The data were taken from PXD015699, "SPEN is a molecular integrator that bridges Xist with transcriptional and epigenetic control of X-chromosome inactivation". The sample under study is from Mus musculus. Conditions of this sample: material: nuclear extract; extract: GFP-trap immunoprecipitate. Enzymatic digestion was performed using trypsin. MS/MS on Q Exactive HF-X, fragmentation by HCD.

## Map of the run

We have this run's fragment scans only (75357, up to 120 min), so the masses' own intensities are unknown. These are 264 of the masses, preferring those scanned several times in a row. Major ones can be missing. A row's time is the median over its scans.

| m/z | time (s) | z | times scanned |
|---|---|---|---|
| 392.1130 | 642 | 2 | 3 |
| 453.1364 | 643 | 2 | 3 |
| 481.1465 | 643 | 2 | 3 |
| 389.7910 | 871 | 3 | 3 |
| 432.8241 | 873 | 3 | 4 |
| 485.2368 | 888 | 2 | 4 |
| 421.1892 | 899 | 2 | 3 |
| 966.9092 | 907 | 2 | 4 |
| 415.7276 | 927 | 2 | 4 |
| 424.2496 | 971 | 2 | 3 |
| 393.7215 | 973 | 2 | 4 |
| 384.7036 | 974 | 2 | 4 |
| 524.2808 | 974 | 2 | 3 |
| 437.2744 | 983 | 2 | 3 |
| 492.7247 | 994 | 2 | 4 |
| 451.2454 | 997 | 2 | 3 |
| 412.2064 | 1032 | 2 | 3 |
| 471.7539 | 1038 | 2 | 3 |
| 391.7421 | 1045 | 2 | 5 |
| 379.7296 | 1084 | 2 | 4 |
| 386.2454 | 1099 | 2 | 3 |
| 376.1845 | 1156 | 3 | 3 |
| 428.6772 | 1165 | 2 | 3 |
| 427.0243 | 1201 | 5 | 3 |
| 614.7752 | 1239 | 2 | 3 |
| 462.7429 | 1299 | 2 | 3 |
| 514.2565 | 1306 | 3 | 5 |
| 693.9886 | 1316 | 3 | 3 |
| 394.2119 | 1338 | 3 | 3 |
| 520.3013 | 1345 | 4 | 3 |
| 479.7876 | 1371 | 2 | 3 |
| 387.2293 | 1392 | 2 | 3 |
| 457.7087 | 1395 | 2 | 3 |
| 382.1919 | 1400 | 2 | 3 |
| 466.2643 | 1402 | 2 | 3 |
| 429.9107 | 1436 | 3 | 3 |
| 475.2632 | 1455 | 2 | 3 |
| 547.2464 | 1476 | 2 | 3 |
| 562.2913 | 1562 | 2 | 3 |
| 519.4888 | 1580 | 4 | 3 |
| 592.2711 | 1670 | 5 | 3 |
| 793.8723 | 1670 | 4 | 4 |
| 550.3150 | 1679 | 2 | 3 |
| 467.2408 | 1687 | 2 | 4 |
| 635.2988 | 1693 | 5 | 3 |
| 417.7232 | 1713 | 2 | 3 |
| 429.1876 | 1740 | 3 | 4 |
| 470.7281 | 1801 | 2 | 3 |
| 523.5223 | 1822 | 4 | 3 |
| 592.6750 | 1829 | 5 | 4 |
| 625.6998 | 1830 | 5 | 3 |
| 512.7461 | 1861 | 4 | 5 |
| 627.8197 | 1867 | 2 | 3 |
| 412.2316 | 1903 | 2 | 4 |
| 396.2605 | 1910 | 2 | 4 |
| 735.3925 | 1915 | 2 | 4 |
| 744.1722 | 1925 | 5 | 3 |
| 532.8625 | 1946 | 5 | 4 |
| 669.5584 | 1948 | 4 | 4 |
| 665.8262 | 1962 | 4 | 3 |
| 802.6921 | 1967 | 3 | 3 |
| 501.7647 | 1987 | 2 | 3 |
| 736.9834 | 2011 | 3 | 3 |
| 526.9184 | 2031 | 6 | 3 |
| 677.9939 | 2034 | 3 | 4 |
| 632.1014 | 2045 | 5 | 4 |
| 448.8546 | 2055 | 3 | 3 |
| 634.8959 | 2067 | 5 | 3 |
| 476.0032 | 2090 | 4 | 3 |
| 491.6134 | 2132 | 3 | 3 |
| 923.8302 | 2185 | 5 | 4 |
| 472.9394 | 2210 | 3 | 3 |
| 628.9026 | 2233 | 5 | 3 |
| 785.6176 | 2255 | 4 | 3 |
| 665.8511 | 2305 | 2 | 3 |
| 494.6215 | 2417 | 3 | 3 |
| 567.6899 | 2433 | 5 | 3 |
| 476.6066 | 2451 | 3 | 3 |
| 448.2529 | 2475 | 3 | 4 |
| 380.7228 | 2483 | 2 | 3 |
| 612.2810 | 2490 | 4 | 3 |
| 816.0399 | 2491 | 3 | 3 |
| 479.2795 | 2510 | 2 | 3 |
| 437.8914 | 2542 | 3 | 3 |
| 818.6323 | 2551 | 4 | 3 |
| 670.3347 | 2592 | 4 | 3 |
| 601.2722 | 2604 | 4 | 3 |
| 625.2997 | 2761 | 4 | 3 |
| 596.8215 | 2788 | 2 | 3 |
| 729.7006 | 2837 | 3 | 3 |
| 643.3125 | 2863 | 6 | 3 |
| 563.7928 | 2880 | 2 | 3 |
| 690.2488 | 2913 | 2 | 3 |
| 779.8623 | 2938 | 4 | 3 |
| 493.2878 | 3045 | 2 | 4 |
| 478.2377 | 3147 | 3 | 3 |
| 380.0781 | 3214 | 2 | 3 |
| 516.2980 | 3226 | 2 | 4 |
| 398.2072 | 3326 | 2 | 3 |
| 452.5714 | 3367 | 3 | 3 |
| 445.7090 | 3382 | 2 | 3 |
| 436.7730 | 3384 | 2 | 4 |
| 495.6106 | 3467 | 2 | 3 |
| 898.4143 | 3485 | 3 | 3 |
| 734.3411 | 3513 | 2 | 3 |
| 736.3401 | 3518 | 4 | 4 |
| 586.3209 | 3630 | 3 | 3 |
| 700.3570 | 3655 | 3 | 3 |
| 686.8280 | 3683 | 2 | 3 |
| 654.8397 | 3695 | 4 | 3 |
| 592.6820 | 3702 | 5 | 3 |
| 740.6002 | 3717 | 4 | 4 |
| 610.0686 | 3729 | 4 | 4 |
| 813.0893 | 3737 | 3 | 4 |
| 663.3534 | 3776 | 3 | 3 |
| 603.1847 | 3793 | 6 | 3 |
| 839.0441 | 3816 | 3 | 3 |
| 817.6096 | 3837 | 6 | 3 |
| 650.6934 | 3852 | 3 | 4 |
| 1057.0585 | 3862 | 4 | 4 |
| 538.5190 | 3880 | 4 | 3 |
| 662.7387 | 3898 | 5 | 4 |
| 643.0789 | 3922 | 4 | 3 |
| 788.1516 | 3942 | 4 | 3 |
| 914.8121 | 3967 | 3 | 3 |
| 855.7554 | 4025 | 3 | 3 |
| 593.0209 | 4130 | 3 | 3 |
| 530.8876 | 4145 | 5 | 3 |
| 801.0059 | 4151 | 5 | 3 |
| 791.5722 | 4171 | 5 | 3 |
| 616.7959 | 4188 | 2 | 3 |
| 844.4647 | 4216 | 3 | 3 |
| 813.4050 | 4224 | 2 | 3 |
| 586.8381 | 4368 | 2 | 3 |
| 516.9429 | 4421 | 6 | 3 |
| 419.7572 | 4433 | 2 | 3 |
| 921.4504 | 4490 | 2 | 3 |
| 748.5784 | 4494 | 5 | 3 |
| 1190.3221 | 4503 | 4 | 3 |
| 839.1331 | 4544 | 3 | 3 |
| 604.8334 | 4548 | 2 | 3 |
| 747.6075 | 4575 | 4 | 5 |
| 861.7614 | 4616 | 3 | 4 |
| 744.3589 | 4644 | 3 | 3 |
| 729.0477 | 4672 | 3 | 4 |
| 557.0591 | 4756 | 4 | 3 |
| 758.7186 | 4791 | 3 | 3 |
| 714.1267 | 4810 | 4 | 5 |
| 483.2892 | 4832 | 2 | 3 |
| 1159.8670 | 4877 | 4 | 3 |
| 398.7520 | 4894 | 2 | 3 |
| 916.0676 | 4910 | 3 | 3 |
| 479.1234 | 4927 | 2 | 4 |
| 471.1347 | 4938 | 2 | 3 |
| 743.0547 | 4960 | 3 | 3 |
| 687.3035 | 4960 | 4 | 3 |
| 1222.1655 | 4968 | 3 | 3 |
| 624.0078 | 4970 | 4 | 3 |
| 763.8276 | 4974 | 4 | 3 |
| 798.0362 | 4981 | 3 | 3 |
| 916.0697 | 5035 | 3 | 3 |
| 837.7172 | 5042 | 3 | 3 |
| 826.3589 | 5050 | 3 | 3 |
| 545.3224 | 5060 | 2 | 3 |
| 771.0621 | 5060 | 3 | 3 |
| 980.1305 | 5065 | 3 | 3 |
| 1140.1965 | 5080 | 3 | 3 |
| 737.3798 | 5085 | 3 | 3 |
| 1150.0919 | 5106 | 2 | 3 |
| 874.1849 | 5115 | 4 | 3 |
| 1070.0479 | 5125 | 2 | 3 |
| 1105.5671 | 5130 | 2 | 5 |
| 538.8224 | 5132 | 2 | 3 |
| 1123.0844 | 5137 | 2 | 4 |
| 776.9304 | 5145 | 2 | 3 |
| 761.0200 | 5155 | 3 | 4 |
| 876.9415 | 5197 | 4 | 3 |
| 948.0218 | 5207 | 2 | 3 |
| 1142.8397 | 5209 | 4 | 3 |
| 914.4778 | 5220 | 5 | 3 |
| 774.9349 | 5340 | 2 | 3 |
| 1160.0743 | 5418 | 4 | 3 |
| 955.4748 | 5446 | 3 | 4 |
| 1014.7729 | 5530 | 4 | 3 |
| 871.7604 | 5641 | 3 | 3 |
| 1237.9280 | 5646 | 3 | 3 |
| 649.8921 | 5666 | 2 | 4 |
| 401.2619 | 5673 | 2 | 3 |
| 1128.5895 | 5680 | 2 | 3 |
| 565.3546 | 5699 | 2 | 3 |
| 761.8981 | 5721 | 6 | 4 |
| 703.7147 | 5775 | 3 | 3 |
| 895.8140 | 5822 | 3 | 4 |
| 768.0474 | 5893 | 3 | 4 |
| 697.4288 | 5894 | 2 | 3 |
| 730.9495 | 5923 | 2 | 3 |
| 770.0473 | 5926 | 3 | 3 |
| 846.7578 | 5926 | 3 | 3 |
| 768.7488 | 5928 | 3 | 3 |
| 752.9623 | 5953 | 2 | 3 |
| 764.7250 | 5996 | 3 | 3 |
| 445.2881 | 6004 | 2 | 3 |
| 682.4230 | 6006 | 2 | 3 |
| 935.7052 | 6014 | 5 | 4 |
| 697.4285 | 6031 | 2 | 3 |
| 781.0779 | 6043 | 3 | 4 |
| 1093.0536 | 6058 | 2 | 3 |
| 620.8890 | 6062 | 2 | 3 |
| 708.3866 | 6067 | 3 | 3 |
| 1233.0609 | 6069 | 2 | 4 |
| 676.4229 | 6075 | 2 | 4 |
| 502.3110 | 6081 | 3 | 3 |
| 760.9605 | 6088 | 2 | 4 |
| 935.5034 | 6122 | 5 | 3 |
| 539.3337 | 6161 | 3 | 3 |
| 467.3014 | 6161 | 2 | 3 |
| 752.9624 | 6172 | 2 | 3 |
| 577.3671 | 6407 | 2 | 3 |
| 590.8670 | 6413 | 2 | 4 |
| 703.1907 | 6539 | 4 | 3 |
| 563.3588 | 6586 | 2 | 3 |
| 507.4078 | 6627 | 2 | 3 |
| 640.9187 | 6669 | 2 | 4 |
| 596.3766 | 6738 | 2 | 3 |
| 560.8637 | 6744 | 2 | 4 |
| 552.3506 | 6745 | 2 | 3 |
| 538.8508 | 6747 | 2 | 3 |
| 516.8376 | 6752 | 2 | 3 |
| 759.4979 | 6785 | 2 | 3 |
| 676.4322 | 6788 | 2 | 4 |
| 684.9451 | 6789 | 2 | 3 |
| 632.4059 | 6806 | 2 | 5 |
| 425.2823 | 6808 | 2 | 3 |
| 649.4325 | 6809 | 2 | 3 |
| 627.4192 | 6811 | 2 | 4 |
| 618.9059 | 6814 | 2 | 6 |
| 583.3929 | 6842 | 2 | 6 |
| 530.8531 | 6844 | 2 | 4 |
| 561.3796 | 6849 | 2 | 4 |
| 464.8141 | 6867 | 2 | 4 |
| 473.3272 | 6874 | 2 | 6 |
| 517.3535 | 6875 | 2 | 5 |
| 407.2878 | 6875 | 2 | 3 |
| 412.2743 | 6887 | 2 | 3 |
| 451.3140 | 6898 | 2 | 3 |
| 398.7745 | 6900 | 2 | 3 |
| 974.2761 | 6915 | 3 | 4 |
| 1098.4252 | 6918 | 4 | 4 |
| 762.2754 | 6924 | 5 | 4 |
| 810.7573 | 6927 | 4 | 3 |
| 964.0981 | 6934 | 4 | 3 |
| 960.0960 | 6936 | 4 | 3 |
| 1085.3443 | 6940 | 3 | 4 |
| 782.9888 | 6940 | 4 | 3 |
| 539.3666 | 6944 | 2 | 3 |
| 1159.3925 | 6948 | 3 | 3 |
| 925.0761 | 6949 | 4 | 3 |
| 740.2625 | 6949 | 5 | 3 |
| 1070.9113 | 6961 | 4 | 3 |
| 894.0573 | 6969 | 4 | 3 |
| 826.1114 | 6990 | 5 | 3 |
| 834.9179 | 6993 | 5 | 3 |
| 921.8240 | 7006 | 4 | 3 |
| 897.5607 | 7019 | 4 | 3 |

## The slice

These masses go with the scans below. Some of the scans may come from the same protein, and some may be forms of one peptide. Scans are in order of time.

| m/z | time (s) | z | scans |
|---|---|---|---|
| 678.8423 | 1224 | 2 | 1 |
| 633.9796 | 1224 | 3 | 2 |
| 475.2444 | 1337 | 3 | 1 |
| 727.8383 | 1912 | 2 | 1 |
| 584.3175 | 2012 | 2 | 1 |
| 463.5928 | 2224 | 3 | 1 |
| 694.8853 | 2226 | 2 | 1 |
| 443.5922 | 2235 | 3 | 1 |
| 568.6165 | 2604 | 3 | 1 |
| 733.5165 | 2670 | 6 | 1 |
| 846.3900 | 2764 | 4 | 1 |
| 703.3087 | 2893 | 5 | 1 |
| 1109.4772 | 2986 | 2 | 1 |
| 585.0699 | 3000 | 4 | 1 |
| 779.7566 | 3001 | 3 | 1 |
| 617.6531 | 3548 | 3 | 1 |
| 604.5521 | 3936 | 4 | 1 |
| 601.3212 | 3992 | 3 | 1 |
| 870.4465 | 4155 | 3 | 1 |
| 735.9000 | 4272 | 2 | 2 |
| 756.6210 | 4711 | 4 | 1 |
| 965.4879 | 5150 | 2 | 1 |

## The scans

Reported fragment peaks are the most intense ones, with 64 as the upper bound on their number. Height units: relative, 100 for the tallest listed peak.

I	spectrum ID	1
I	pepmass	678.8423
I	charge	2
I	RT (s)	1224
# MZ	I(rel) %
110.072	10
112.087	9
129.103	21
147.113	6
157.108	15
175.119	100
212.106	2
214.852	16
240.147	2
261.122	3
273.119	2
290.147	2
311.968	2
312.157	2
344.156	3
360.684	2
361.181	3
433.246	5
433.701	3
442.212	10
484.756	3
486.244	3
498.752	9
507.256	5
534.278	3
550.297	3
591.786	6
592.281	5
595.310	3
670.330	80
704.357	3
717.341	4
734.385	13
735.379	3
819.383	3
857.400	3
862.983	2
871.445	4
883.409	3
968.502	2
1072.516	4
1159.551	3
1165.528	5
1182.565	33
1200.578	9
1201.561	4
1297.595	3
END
Match: RQNSHPYLADR
Estimated probability: 0.99
Alternative assignments: nothing close
Source protein: RNA-binding protein 7 (Rbm7, Q9CQT2)
Annotated peaks:
110.072,imm. H
112.087,imm. R-NH3
157.108,y1-H2O
175.119,y1
261.122,internal PY
273.119,y2-NH3
290.147,y2
312.157,b5²⁺
344.156,y3-NH3
360.684,b6²⁺
361.181,y3
433.701,b7-NH3²⁺
442.212,b7²⁺
486.244,b4
498.752,b8²⁺
534.278,b9²⁺
591.786,b10²⁺
592.281,y10-NH3²⁺
670.330,prec-NH3²⁺
734.385,y6
871.445,y7
883.409,b7
1072.516,y9
1165.528,b10-NH3
1182.565,b10
1200.578,y10

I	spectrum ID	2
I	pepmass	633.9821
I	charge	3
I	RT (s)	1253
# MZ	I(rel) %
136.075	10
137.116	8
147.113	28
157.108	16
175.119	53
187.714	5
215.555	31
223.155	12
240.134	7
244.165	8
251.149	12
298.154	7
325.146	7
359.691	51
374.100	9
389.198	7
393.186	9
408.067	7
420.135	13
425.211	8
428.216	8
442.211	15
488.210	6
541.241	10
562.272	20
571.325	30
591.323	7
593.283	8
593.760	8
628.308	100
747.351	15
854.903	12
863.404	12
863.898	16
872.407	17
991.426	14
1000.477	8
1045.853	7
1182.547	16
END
Relative to scan 1, this peptide measures about 543.25 Da heavier. The peaks in common include scan 1's b7²⁺, b10 and y1. Shifted by that mass, divided by the ion's charge: scan 1's b10²⁺ to 863.404 (b14²⁺ here).
Match: RQNSHPYLADRHYSR
Estimated probability: 0.90
Alternative assignments: nothing close
Source protein: RNA-binding protein 7 (Rbm7, Q9CQT2)
Annotated peaks:
136.075,imm. Y
157.108,y1-H2O
175.119,y1
359.691,y5²⁺
425.211,y3
442.211,b7²⁺
562.272,y4
628.308,prec-NH3³⁺
854.903,b14-NH3²⁺
863.404,b14²⁺
863.898,y14-NH3²⁺
872.407,y14²⁺
1000.477,y8-NH3
1182.547,b10

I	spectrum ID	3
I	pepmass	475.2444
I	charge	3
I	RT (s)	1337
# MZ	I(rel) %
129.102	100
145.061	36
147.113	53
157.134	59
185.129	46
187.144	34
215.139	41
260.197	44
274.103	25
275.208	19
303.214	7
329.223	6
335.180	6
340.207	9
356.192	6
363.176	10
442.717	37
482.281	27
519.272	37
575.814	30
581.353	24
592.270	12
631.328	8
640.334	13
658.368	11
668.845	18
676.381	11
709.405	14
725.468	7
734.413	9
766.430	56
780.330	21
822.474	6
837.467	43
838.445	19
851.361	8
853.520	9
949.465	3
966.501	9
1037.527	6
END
Match: SGELAQEYDKRK
Estimated probability: 0.99
Alternative assignments: nothing close
Source protein: Structural maintenance of chromosomes protein 1A (Smc1a, Q9CU62)
Annotated peaks:
129.102,y1-H2O
145.061,b2
147.113,y1
274.103,b3
303.214,y2
519.272,y8²⁺
575.814,y9²⁺
631.328,y10-H2O²⁺
640.334,y10²⁺
668.845,y11²⁺
709.405,y5
838.445,y6
949.465,y7-NH3
966.501,y7

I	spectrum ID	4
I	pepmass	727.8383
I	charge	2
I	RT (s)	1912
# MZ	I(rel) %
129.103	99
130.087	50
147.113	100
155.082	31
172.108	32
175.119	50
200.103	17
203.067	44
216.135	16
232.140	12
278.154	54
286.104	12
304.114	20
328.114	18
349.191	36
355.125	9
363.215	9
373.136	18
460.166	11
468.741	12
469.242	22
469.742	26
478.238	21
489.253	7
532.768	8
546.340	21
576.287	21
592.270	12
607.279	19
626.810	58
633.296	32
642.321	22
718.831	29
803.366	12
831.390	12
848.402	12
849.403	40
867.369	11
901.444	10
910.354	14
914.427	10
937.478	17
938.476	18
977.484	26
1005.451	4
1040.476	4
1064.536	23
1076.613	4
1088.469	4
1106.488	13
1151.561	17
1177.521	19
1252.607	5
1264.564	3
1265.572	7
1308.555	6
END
Match: SDTSSKEIEEAMK
Estimated probability: 0.99
Alternative assignments: nothing close
Source protein: Serine and arginine-rich splicing factor 11 (Srsf11, E9Q6E5)
Annotated peaks:
129.103,y1-H2O
130.087,y1-NH3
147.113,y1
203.067,b2
216.135,internal SK
278.154,y2
286.104,b3-H2O
304.114,b3
349.191,y3
373.136,b4-H2O
460.166,b5-H2O
478.238,y4
489.253,y8²⁺
532.768,y9²⁺
576.287,y10²⁺
607.279,y5
626.810,y11²⁺
718.831,prec-H2O²⁺
831.390,y7-H2O
848.402,b8
849.403,y7
1064.536,y9
1088.469,b10-H2O
1106.488,b10
1151.561,y10
1177.521,b11
1252.607,y11
1308.555,b12

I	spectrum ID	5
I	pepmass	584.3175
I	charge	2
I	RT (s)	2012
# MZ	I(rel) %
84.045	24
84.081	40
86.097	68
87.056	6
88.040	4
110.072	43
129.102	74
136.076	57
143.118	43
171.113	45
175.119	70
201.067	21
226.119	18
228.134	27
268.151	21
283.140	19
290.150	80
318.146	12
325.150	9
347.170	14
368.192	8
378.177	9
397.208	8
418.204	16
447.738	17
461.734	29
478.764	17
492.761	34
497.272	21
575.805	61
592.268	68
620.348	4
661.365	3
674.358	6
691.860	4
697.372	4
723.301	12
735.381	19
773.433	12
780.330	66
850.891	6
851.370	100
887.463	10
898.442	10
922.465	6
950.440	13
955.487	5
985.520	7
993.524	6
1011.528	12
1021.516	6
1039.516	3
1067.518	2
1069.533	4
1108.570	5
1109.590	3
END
Match: RLYPGSVYGR
Estimated probability: 0.99
Alternative assignments: nothing close
Source protein: Structural maintenance of chromosomes protein 1A (Smc1a, Q9CU62)
Annotated peaks:
86.097,imm. L/I
136.076,imm. Y
175.119,y1
318.146,internal YPG
368.192,y7²⁺
378.177,y3-NH3
575.805,prec-NH3²⁺
674.358,b6
735.381,y7
773.433,b7
898.442,y8
993.524,b9
1011.528,y9

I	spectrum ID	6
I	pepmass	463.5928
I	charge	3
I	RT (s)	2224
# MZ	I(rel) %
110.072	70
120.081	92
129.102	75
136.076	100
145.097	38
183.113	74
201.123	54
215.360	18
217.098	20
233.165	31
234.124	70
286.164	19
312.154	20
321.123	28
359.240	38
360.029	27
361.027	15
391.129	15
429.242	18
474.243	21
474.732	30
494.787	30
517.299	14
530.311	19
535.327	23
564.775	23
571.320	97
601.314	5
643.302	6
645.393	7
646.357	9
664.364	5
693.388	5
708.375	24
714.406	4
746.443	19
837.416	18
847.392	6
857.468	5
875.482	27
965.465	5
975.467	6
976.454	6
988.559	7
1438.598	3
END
Match: EVTAIETKLEQK
Estimated probability: 0.99
Alternative assignments: nothing close
Source protein: Structural maintenance of chromosomes protein 1A (Smc1a, Q9CU62)
Annotated peaks:
129.102,y1-H2O
201.123,a2
312.154,b3-H2O
429.242,y7-H2O²⁺
494.787,y8²⁺
517.299,y4
530.311,y9²⁺
645.393,y5
746.443,y6
857.468,y7-H2O
875.482,y7
988.559,y8
Another precursor seems to contribute: NFYQEHPDLAR, charge 3, m/z 463.89; its peaks: y3 359.240, y5 571.320, y6 708.375, y7 837.416

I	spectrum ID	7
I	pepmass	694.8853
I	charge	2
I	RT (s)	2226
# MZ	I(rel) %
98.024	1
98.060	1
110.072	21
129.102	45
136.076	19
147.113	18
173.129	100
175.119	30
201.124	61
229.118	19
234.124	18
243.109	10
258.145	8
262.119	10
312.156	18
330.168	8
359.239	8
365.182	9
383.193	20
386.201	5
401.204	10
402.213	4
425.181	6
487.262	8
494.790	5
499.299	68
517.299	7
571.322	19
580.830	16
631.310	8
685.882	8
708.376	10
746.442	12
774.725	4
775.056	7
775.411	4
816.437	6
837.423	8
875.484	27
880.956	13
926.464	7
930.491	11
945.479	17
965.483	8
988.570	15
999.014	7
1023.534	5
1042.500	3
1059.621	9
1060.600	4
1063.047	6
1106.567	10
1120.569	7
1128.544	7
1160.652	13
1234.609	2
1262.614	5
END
Same neutral mass as scan 6, at another charge and at about the same time. Shared peaks include scan 6's y4, y6, y7, y8 and y8²⁺.
Match: EVTAIETKLEQK
Estimated probability: 0.99
Alternative assignments: nothing close
Source protein: Structural maintenance of chromosomes protein 1A (Smc1a, Q9CU62)
Annotated peaks:
129.102,y1-H2O
147.113,y1
201.124,a2
229.118,b2
258.145,y2-NH3
312.156,b3-H2O
330.168,b3
383.193,b4-H2O
386.201,y3-H2O
401.204,b4
494.790,y8²⁺
517.299,y4
580.830,y10²⁺
685.882,prec-H2O²⁺
746.442,y6
875.484,y7
988.570,y8
1160.652,y10
Another precursor seems to contribute: NFYQEHPDLAR, charge 2, m/z 695.33; its peaks: y1 175.119, b2 262.119, y3 359.239, b3 425.181, y5 571.322, y6 708.376, y7 837.423, y8 965.483, y9 1128.544

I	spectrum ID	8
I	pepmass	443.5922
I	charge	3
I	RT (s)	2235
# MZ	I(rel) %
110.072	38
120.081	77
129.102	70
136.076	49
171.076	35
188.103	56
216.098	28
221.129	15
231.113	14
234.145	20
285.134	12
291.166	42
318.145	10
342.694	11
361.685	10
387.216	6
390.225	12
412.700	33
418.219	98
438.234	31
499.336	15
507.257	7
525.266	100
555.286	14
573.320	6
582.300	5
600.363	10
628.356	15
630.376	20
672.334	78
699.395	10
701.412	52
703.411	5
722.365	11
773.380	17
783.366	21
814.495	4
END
Match: RNFPIAMVRPK
Estimated probability: 0.99
Alternative assignments: nothing close
Source protein: DNA-directed RNA polymerase I subunit RPA2 (Polr1b, P70700)
Annotated peaks:
120.081,imm. F
129.102,y1-H2O
342.694,y6-NH3²⁺
387.216,internal MVR
390.225,a3
418.219,b3
499.336,y4
600.363,a5
628.356,b5
630.376,y5
699.395,b6
701.412,y6
814.495,y7
Another precursor seems to contribute: NTFSFGSK, charge 2, m/z 444.22; its peaks: b2 216.098, y2 234.145, y3 291.166, y4 438.234, y5 525.266, y6 672.334, y7 773.380

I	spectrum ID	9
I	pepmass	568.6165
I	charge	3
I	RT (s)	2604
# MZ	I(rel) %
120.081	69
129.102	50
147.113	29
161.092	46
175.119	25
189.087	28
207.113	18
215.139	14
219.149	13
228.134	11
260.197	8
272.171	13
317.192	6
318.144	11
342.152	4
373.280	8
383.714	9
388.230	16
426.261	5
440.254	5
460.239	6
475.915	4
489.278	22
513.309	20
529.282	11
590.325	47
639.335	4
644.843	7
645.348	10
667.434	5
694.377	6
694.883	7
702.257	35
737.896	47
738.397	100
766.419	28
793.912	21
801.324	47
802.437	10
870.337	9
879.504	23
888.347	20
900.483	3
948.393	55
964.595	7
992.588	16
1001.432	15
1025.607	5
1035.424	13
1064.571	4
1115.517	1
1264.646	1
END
Match: GFHSGEDSALITTAAAR
Estimated probability: 0.99
Alternative assignments: nothing close
Source protein: Dystonin (Dst, Q91ZU6)
Annotated peaks:
120.081,imm. F
175.119,y1
317.192,y3
342.152,b3
388.230,y4
489.278,y5
590.325,y6
870.337,b9-H2O
888.347,b9
1001.432,b10

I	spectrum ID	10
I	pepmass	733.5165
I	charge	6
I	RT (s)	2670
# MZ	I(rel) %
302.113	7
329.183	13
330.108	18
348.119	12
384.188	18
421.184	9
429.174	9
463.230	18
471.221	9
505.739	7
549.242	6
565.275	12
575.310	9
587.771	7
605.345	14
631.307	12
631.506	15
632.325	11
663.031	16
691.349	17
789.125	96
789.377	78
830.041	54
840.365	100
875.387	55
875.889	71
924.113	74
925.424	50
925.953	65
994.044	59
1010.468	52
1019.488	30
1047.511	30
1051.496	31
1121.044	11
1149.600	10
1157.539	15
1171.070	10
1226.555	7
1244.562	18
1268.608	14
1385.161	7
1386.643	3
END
Match: FGSPHADQLGFSPSAQPHGHTFNQSSSSQWRQDALSSQRK
Estimated probability: 0.60
Alternative assignments: nothing close
Source protein: RNA-binding protein 7 (Rbm7, Q9CQT2), if the peptide is right
Annotated peaks:
384.188,internal PSAQ
421.184,internal PHAD
505.739,b10²⁺
549.242,internal PHADQ
605.345,y5
840.365,b8
925.953,y16²⁺
1010.468,b10
1051.496,y28³⁺
1157.539,b11
1171.070,y20²⁺
1226.555,b12-H2O
1244.562,b12
1385.161,y24²⁺

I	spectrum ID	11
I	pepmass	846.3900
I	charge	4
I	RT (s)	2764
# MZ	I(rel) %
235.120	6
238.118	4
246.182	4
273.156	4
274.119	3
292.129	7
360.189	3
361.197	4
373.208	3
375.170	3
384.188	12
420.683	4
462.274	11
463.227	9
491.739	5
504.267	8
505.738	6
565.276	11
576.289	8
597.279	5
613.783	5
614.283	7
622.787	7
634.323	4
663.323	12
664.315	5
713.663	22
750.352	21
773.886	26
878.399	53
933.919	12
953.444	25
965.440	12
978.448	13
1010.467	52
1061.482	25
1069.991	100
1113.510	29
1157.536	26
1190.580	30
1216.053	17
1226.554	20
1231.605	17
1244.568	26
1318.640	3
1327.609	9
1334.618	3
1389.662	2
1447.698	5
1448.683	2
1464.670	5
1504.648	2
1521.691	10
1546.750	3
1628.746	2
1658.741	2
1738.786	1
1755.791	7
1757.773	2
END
Match: FGSPHADQLGFSPSAQPHGHTFNQSSSSQWR
Estimated probability: 0.99
Alternative assignments: nothing close
Source protein: RNA-binding protein 7 (Rbm7, Q9CQT2)
Annotated peaks:
235.120,internal PH
274.119,b3-H2O
292.129,b3
361.197,y2
384.188,internal PSAQ
420.683,b8²⁺
505.738,b10²⁺
576.289,y4
597.279,b6
613.783,y10²⁺
622.787,b12²⁺
663.323,y5
713.663,y19³⁺
750.352,y6
878.399,y15²⁺
933.919,y16-NH3²⁺
953.444,b9
965.440,y8
1010.467,b10
1061.482,y9-H2O
1069.991,y19²⁺
1113.510,y20²⁺
1157.536,b11
1226.554,y10
1244.568,b12
1327.609,y11
1464.670,y12
1504.648,y13-NH3
1521.691,y13
1658.741,y14
1738.786,y15-NH3
1755.791,y15
Another precursor seems to contribute: AGAEREFKGLGDCLVK, charge 2, m/z 846.94; its peaks: y2 246.182, y4 462.274, y6 634.323, b12 1231.605, b13 1334.618, b14 1447.698

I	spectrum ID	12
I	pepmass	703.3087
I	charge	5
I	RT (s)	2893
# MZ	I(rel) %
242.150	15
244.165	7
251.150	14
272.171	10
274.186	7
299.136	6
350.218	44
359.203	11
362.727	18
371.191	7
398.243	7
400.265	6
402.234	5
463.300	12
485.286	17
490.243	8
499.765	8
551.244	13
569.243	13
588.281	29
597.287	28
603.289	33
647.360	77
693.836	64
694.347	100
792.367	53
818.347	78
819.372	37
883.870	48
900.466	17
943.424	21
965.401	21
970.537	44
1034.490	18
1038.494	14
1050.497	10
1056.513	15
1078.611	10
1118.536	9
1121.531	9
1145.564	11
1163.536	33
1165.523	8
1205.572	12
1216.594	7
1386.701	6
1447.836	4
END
Match: KFVEGVDSDYHDENMYYSQSSMFPHRSEK
Estimated probability: 0.60
Alternative assignments: nothing close
Source protein: CCR4-NOT transcription complex subunit 2 (Cnot2, Q8C5L3), if the peptide is right
Annotated peaks:
603.289,y10²⁺
792.367,y13²⁺
818.347,b14²⁺
883.870,b15²⁺
900.466,y7
965.401,b16²⁺
1118.536,y9
1205.572,y10

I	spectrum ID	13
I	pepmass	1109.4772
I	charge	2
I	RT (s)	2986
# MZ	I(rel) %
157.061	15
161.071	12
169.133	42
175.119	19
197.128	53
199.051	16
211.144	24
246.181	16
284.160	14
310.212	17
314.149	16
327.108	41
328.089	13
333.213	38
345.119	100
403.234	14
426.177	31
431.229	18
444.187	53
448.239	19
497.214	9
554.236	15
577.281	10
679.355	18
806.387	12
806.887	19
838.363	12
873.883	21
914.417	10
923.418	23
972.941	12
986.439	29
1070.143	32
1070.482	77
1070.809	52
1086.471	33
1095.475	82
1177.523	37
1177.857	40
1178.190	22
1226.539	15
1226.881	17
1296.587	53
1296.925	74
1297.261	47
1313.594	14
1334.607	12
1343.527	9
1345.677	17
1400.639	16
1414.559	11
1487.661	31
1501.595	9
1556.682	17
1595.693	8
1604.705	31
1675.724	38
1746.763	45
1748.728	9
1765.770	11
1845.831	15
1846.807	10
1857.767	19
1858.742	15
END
Match: no peptide assigned

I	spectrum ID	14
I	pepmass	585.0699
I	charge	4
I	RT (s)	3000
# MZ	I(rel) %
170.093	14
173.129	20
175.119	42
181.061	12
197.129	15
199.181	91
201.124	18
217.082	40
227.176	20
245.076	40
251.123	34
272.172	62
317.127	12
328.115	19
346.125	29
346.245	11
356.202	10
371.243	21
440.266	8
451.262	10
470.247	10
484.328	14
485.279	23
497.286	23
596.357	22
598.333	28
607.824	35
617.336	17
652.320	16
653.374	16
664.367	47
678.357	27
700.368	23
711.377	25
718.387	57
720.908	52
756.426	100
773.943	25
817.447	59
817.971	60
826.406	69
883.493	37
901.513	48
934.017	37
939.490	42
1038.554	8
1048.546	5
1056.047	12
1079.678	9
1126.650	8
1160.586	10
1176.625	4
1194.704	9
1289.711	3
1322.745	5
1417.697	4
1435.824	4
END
Match: IIDETMAQLQDLKNQHLAKK
Estimated probability: 0.90
Alternative assignments: nothing close
Source protein: Structural maintenance of chromosomes protein 1A (Smc1a, Q9CU62)
Annotated peaks:
199.181,a2
227.176,b2
328.115,internal DET-H2O
346.125,internal DET
346.245,y3
653.374,y11-NH3²⁺
773.943,y13-NH3²⁺
817.971,y14²⁺
883.493,y15²⁺
934.017,y16²⁺
1056.047,y18²⁺
1079.678,y9
1194.704,y10
1322.745,y11
1435.824,y12

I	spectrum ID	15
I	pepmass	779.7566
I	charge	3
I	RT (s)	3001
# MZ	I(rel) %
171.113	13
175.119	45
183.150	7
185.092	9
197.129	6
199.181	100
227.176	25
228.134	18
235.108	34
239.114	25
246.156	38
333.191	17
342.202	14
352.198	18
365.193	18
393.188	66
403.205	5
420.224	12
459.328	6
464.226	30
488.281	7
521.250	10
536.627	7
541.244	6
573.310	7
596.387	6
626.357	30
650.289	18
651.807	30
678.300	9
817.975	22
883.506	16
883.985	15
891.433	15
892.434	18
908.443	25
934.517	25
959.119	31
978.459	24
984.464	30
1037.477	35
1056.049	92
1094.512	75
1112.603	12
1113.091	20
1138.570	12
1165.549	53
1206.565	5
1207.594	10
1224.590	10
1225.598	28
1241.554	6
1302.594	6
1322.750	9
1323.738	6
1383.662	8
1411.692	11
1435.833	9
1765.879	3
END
The same neutral mass as scan 14, in a different charge state and at about the same time. The peaks in common include scan 14's b2, y11, y12, y14²⁺ and y18²⁺.
Match: IIDETMAQLQDLKNQHLAKK
Estimated probability: 0.90
Alternative assignments: nothing close
Source protein: Structural maintenance of chromosomes protein 1A (Smc1a, Q9CU62)
Annotated peaks:
199.181,a2
227.176,b2
342.202,b3
459.328,y4
596.387,y5
817.975,y14²⁺
1056.049,y18²⁺
1112.603,y19²⁺
1241.554,b11-NH3
1322.750,y11
1435.833,y12

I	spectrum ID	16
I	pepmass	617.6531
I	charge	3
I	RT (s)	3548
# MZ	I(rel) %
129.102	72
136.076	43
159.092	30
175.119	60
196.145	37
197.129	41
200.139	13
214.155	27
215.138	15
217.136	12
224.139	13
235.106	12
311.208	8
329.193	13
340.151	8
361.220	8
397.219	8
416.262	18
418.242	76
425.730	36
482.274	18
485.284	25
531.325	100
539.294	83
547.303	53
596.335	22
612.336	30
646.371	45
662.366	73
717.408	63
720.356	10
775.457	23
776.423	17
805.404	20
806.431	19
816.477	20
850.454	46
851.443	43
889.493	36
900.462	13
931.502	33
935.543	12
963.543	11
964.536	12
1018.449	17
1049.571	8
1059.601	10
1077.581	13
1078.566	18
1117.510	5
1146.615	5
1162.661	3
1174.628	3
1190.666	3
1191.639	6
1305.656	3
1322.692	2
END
Match: QLDFNSSKDVAVMQLR
Estimated probability: 0.99
Alternative assignments: nothing close
Source protein: Coatomer subunit alpha (Copa, Q8CIE6)
Annotated peaks:
175.119,y1
214.155,a2
224.139,b2-H2O
340.151,b3-NH3
416.262,y3
547.303,y4
646.371,y5
717.408,y6
805.404,y14²⁺
816.477,y7
931.502,y8
1018.449,b9-NH3
1059.601,y9
1117.510,b10-NH3

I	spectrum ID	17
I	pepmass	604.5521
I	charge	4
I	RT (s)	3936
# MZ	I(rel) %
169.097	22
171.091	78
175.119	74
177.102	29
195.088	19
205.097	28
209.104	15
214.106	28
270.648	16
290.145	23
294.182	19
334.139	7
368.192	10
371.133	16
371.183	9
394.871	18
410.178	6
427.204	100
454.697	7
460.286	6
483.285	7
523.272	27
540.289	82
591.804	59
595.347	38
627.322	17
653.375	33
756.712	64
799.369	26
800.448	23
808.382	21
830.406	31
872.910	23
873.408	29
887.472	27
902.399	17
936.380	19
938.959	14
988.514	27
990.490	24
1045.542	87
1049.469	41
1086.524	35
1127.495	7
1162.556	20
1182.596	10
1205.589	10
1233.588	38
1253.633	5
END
Match: FGEMERDALLAHGTSFLLHDR
Estimated probability: 0.99
Alternative assignments: nothing close
Source protein: DNA-directed RNA polymerase I subunit RPA2 (Polr1b, P70700)
Annotated peaks:
175.119,y1
177.102,a2
195.088,internal HG
205.097,b2
209.104,internal AH
214.106,y3²⁺
270.648,y4²⁺
290.145,y2
334.139,b3
394.871,y10³⁺
410.178,y3-NH3
427.204,y3
523.272,y9²⁺
540.289,y4
591.804,y10²⁺
627.322,y11²⁺
653.375,y5
756.712,y20³⁺
799.369,b15-H2O²⁺
800.448,y6
808.382,b15²⁺
872.910,b16-H2O²⁺
873.408,b16-NH3²⁺
887.472,y7
936.380,b8
988.514,y8
1045.542,y9
1049.469,b9
1162.556,b10
1182.596,y10
1205.589,a11
1233.588,b11
1253.633,y11

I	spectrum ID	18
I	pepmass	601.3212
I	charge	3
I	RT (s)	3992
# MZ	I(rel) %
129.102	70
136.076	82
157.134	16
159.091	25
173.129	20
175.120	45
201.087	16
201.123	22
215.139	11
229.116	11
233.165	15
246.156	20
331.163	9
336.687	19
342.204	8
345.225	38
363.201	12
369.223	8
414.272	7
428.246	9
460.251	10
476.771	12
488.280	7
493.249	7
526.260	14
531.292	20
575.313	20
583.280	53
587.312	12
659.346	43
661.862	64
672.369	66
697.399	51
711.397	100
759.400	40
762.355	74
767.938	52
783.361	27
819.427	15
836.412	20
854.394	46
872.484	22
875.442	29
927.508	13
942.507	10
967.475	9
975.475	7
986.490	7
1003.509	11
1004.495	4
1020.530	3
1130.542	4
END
Match: LTKEDLVQICGAADGIR
Estimated probability: 0.99
Alternative assignments: nothing close
Source protein: Upstream-binding protein 1 (Ubp1, Q811S7)
Annotated peaks:
175.120,y1
215.139,b2
345.225,y3
460.251,y4
493.249,y10-H2O²⁺
531.292,y5
587.312,b5
659.346,y7
762.355,y8
836.412,y16-NH3²⁺
875.442,y9
927.508,b8
1003.509,y10

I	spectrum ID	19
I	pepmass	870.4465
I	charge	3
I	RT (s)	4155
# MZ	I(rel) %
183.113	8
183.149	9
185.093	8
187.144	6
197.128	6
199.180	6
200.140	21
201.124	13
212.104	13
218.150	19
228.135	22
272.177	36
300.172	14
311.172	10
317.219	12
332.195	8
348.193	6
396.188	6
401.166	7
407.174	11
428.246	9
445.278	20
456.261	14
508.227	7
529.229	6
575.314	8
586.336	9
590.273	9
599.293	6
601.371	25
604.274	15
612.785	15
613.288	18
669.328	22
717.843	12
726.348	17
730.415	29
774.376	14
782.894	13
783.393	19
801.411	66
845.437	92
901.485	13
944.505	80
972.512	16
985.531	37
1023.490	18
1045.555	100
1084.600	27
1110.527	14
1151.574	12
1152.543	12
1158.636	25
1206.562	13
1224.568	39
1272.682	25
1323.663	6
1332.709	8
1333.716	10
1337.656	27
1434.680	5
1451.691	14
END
Match: WIQEHLTDSNLNLTVDEGVQVAK
Estimated probability: 0.99
Alternative assignments: nothing close
Source protein: General transcription and DNA repair factor IIH helicase subunit XPD (Ercc2, O08811)
Annotated peaks:
200.140,y2-H2O
201.124,y2-NH3
218.150,y2
228.135,internal NL
272.177,a2
300.172,b2
317.219,y3
401.166,internal VDEG
428.246,y4-NH3
445.278,y4
601.371,y6
604.274,b10-NH3²⁺
612.785,b10²⁺
613.288,b10²⁺ 13C
669.328,b11²⁺
717.843,b12-NH3²⁺
726.348,b12²⁺
730.415,y7
774.376,b13-NH3²⁺
782.894,b13²⁺
783.393,b13²⁺ 13C
845.437,y8
944.505,y9
1023.490,b8
1045.555,y10
1110.527,b9
1158.636,y11
1206.562,b10-H2O
1224.568,b10
1272.682,y12
1337.656,b11
1434.680,b12-NH3
1451.691,b12

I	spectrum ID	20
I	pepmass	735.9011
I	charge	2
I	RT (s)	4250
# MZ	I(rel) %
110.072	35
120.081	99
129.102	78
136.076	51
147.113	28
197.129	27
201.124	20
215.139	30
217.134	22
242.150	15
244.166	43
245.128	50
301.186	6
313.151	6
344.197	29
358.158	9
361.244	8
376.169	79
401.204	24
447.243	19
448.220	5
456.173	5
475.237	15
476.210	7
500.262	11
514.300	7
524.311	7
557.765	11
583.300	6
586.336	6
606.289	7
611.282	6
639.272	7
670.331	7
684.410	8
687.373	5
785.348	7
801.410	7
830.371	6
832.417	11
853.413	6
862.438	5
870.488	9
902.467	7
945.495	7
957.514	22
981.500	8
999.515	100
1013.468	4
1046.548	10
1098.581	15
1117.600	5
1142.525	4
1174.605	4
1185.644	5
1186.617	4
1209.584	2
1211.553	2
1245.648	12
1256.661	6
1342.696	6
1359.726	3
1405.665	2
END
Match: LTADISWAVNGVPK
Estimated probability: 0.99
Alternative assignments: nothing close
Source protein: DNA-directed RNA polymerase I subunit RPA2 (Polr1b, P70700)
Annotated peaks:
129.102,y1-H2O
147.113,y1
197.129,b2-H2O
215.139,b2
244.166,y2
401.204,b4
514.300,y5
583.300,b6-H2O
684.410,y7
870.488,y8
957.514,b9
1185.644,y11
1256.661,y12

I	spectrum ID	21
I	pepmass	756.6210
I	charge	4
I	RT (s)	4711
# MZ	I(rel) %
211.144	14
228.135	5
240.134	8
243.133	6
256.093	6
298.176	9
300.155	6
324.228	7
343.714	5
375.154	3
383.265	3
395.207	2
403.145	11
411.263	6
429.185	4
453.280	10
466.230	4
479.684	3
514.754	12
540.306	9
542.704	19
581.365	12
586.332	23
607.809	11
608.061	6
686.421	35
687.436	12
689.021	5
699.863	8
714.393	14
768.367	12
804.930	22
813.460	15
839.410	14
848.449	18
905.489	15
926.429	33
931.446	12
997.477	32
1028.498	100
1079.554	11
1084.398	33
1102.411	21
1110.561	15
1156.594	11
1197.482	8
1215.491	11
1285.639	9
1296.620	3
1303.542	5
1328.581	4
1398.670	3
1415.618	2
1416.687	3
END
Match: SVAHM[Oxidation]CVE[Dehydrated]CGSLLSPLLEKPPPSWSAMR
Estimated probability: 0.25
Alternative assignments: S[Dehydrated]VAHM[Oxidation]CVECGSLLSPLLEKPPPSWSAMR (0.10)
Source protein: DNA-directed RNA polymerase I subunit RPA2 (Polr1b, P70700), if the peptide is right
Annotated peaks (top candidate):
211.144,internal PL
240.134,b3-H2O
243.133,internal LE
298.176,internal LSP
324.228,internal PLL
395.207,b4
411.263,internal LLSP
466.230,y8²⁺
479.684,b9²⁺
514.754,y9²⁺
542.704,b11-H2O²⁺
581.365,internal PLLEK
699.863,y12²⁺
804.930,y14²⁺
848.449,y15²⁺
931.446,y8
1028.498,y9
1084.398,b11-H2O
1102.411,b11
1156.594,y10
1197.482,b12-H2O
1215.491,b12
1285.639,y11
1328.581,b13
1415.618,b14

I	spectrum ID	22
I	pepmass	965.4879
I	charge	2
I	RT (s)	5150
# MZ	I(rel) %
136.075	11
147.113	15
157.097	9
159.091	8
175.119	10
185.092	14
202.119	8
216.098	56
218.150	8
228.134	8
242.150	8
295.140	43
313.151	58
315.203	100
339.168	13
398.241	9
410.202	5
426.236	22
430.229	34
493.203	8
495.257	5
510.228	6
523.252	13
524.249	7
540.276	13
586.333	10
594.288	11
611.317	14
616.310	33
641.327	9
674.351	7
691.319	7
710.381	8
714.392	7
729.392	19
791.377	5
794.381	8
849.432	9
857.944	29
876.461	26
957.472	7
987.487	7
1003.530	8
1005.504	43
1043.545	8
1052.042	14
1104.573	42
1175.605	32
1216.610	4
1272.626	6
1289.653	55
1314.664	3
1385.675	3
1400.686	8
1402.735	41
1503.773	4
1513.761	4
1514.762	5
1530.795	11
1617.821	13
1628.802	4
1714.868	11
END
Match: TNPSQLNAVEFLWDPAK
Estimated probability: 0.99
Alternative assignments: nothing close
Source protein: Upstream-binding protein 1 (Ubp1, Q811S7)
Annotated peaks:
147.113,y1
157.097,internal PS-CO
159.091,imm. W
185.092,internal PS
216.098,b2
218.150,y2
228.134,internal LN
242.150,internal QL
295.140,b3-H2O
313.151,b3
315.203,y3
398.241,internal LNAV
426.236,internal PSQL
430.229,y4
510.228,b5-H2O
540.276,internal PSQLN
611.317,internal PSQLNA
616.310,y5
641.327,b6
729.392,y6
849.432,y15-NH3²⁺
857.944,y15²⁺
876.461,y7
987.487,y8-H2O
1005.504,y8
1104.573,y9
1175.605,y10
1272.626,y11-NH3
1289.653,y11
1314.664,b12
1402.735,y12
1513.761,y13-NH3
1514.762,y13-NH3 13C
1530.795,y13
1617.821,y14
1714.868,y15

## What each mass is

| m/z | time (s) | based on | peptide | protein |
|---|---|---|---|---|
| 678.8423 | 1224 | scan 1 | RQNSHPYLADR | Rbm7 |
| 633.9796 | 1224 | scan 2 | RQNSHPYLADRHYSR | Rbm7 |
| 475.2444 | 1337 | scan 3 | SGELAQEYDKRK | Smc1a |
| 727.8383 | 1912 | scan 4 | SDTSSKEIEEAMK | Srsf11 |
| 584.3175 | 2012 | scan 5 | RLYPGSVYGR | Smc1a |
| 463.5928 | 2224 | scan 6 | EVTAIETKLEQK | Smc1a |
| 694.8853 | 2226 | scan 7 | EVTAIETKLEQK | Smc1a |
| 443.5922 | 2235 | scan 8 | RNFPIAMVRPK | Polr1b |
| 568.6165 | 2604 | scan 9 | GFHSGEDSALITTAAAR | Dst |
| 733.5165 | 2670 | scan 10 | FGSPHADQLGFSPSAQPHGHTFNQSSSSQWRQDALSSQRK (uncertain) | Rbm7, if the peptide is right |
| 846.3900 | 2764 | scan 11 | FGSPHADQLGFSPSAQPHGHTFNQSSSSQWR | Rbm7 |
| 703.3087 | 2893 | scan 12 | KFVEGVDSDYHDENMYYSQSSMFPHRSEK (uncertain) | Cnot2, if the peptide is right |
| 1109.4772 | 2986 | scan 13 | unknown | - |
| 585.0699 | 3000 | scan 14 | IIDETMAQLQDLKNQHLAKK | Smc1a |
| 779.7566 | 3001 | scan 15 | IIDETMAQLQDLKNQHLAKK | Smc1a |
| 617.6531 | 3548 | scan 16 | QLDFNSSKDVAVMQLR | Copa |
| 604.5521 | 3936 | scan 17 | FGEMERDALLAHGTSFLLHDR | Polr1b |
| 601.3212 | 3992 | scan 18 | LTKEDLVQICGAADGIR | Ubp1 |
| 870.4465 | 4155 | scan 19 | WIQEHLTDSNLNLTVDEGVQVAK | Ercc2 |
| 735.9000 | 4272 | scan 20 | LTADISWAVNGVPK | Polr1b |
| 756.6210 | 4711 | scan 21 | SVAHM[Oxidation]CVE[Dehydrated]CGSLLSPLLEKPPPSWSAMR (only a guess) | Polr1b, if the peptide is right |
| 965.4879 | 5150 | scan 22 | TNPSQLNAVEFLWDPAK | Ubp1 |

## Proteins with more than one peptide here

- Scans 1, 2 and 11: 3 peptides of RNA-binding protein 7 (Rbm7, Q9CQT2). These scans cover residues 160-190 and 200-214 of its 265 residues. Scan 10 may belong here too.
- Scans 3, 5, 6, 7, 14 and 15: 4 peptides of Structural maintenance of chromosomes protein 1A (Smc1a, Q9CU62). These scans cover residues 161-172, 509-518, 862-881 and 911-922 of its 1233 residues.
- Scans 8, 17 and 20: 3 peptides of DNA-directed RNA polymerase I subunit RPA2 (Polr1b, P70700). These scans cover residues 114-127, 187-197 and 1037-1057 of its 1135 residues. Scan 21 may belong here too.
- Scans 18 and 22: 2 peptides of Upstream-binding protein 1 (Ubp1, Q811S7). These scans cover residues 162-178 and 400-416 of its 540 residues.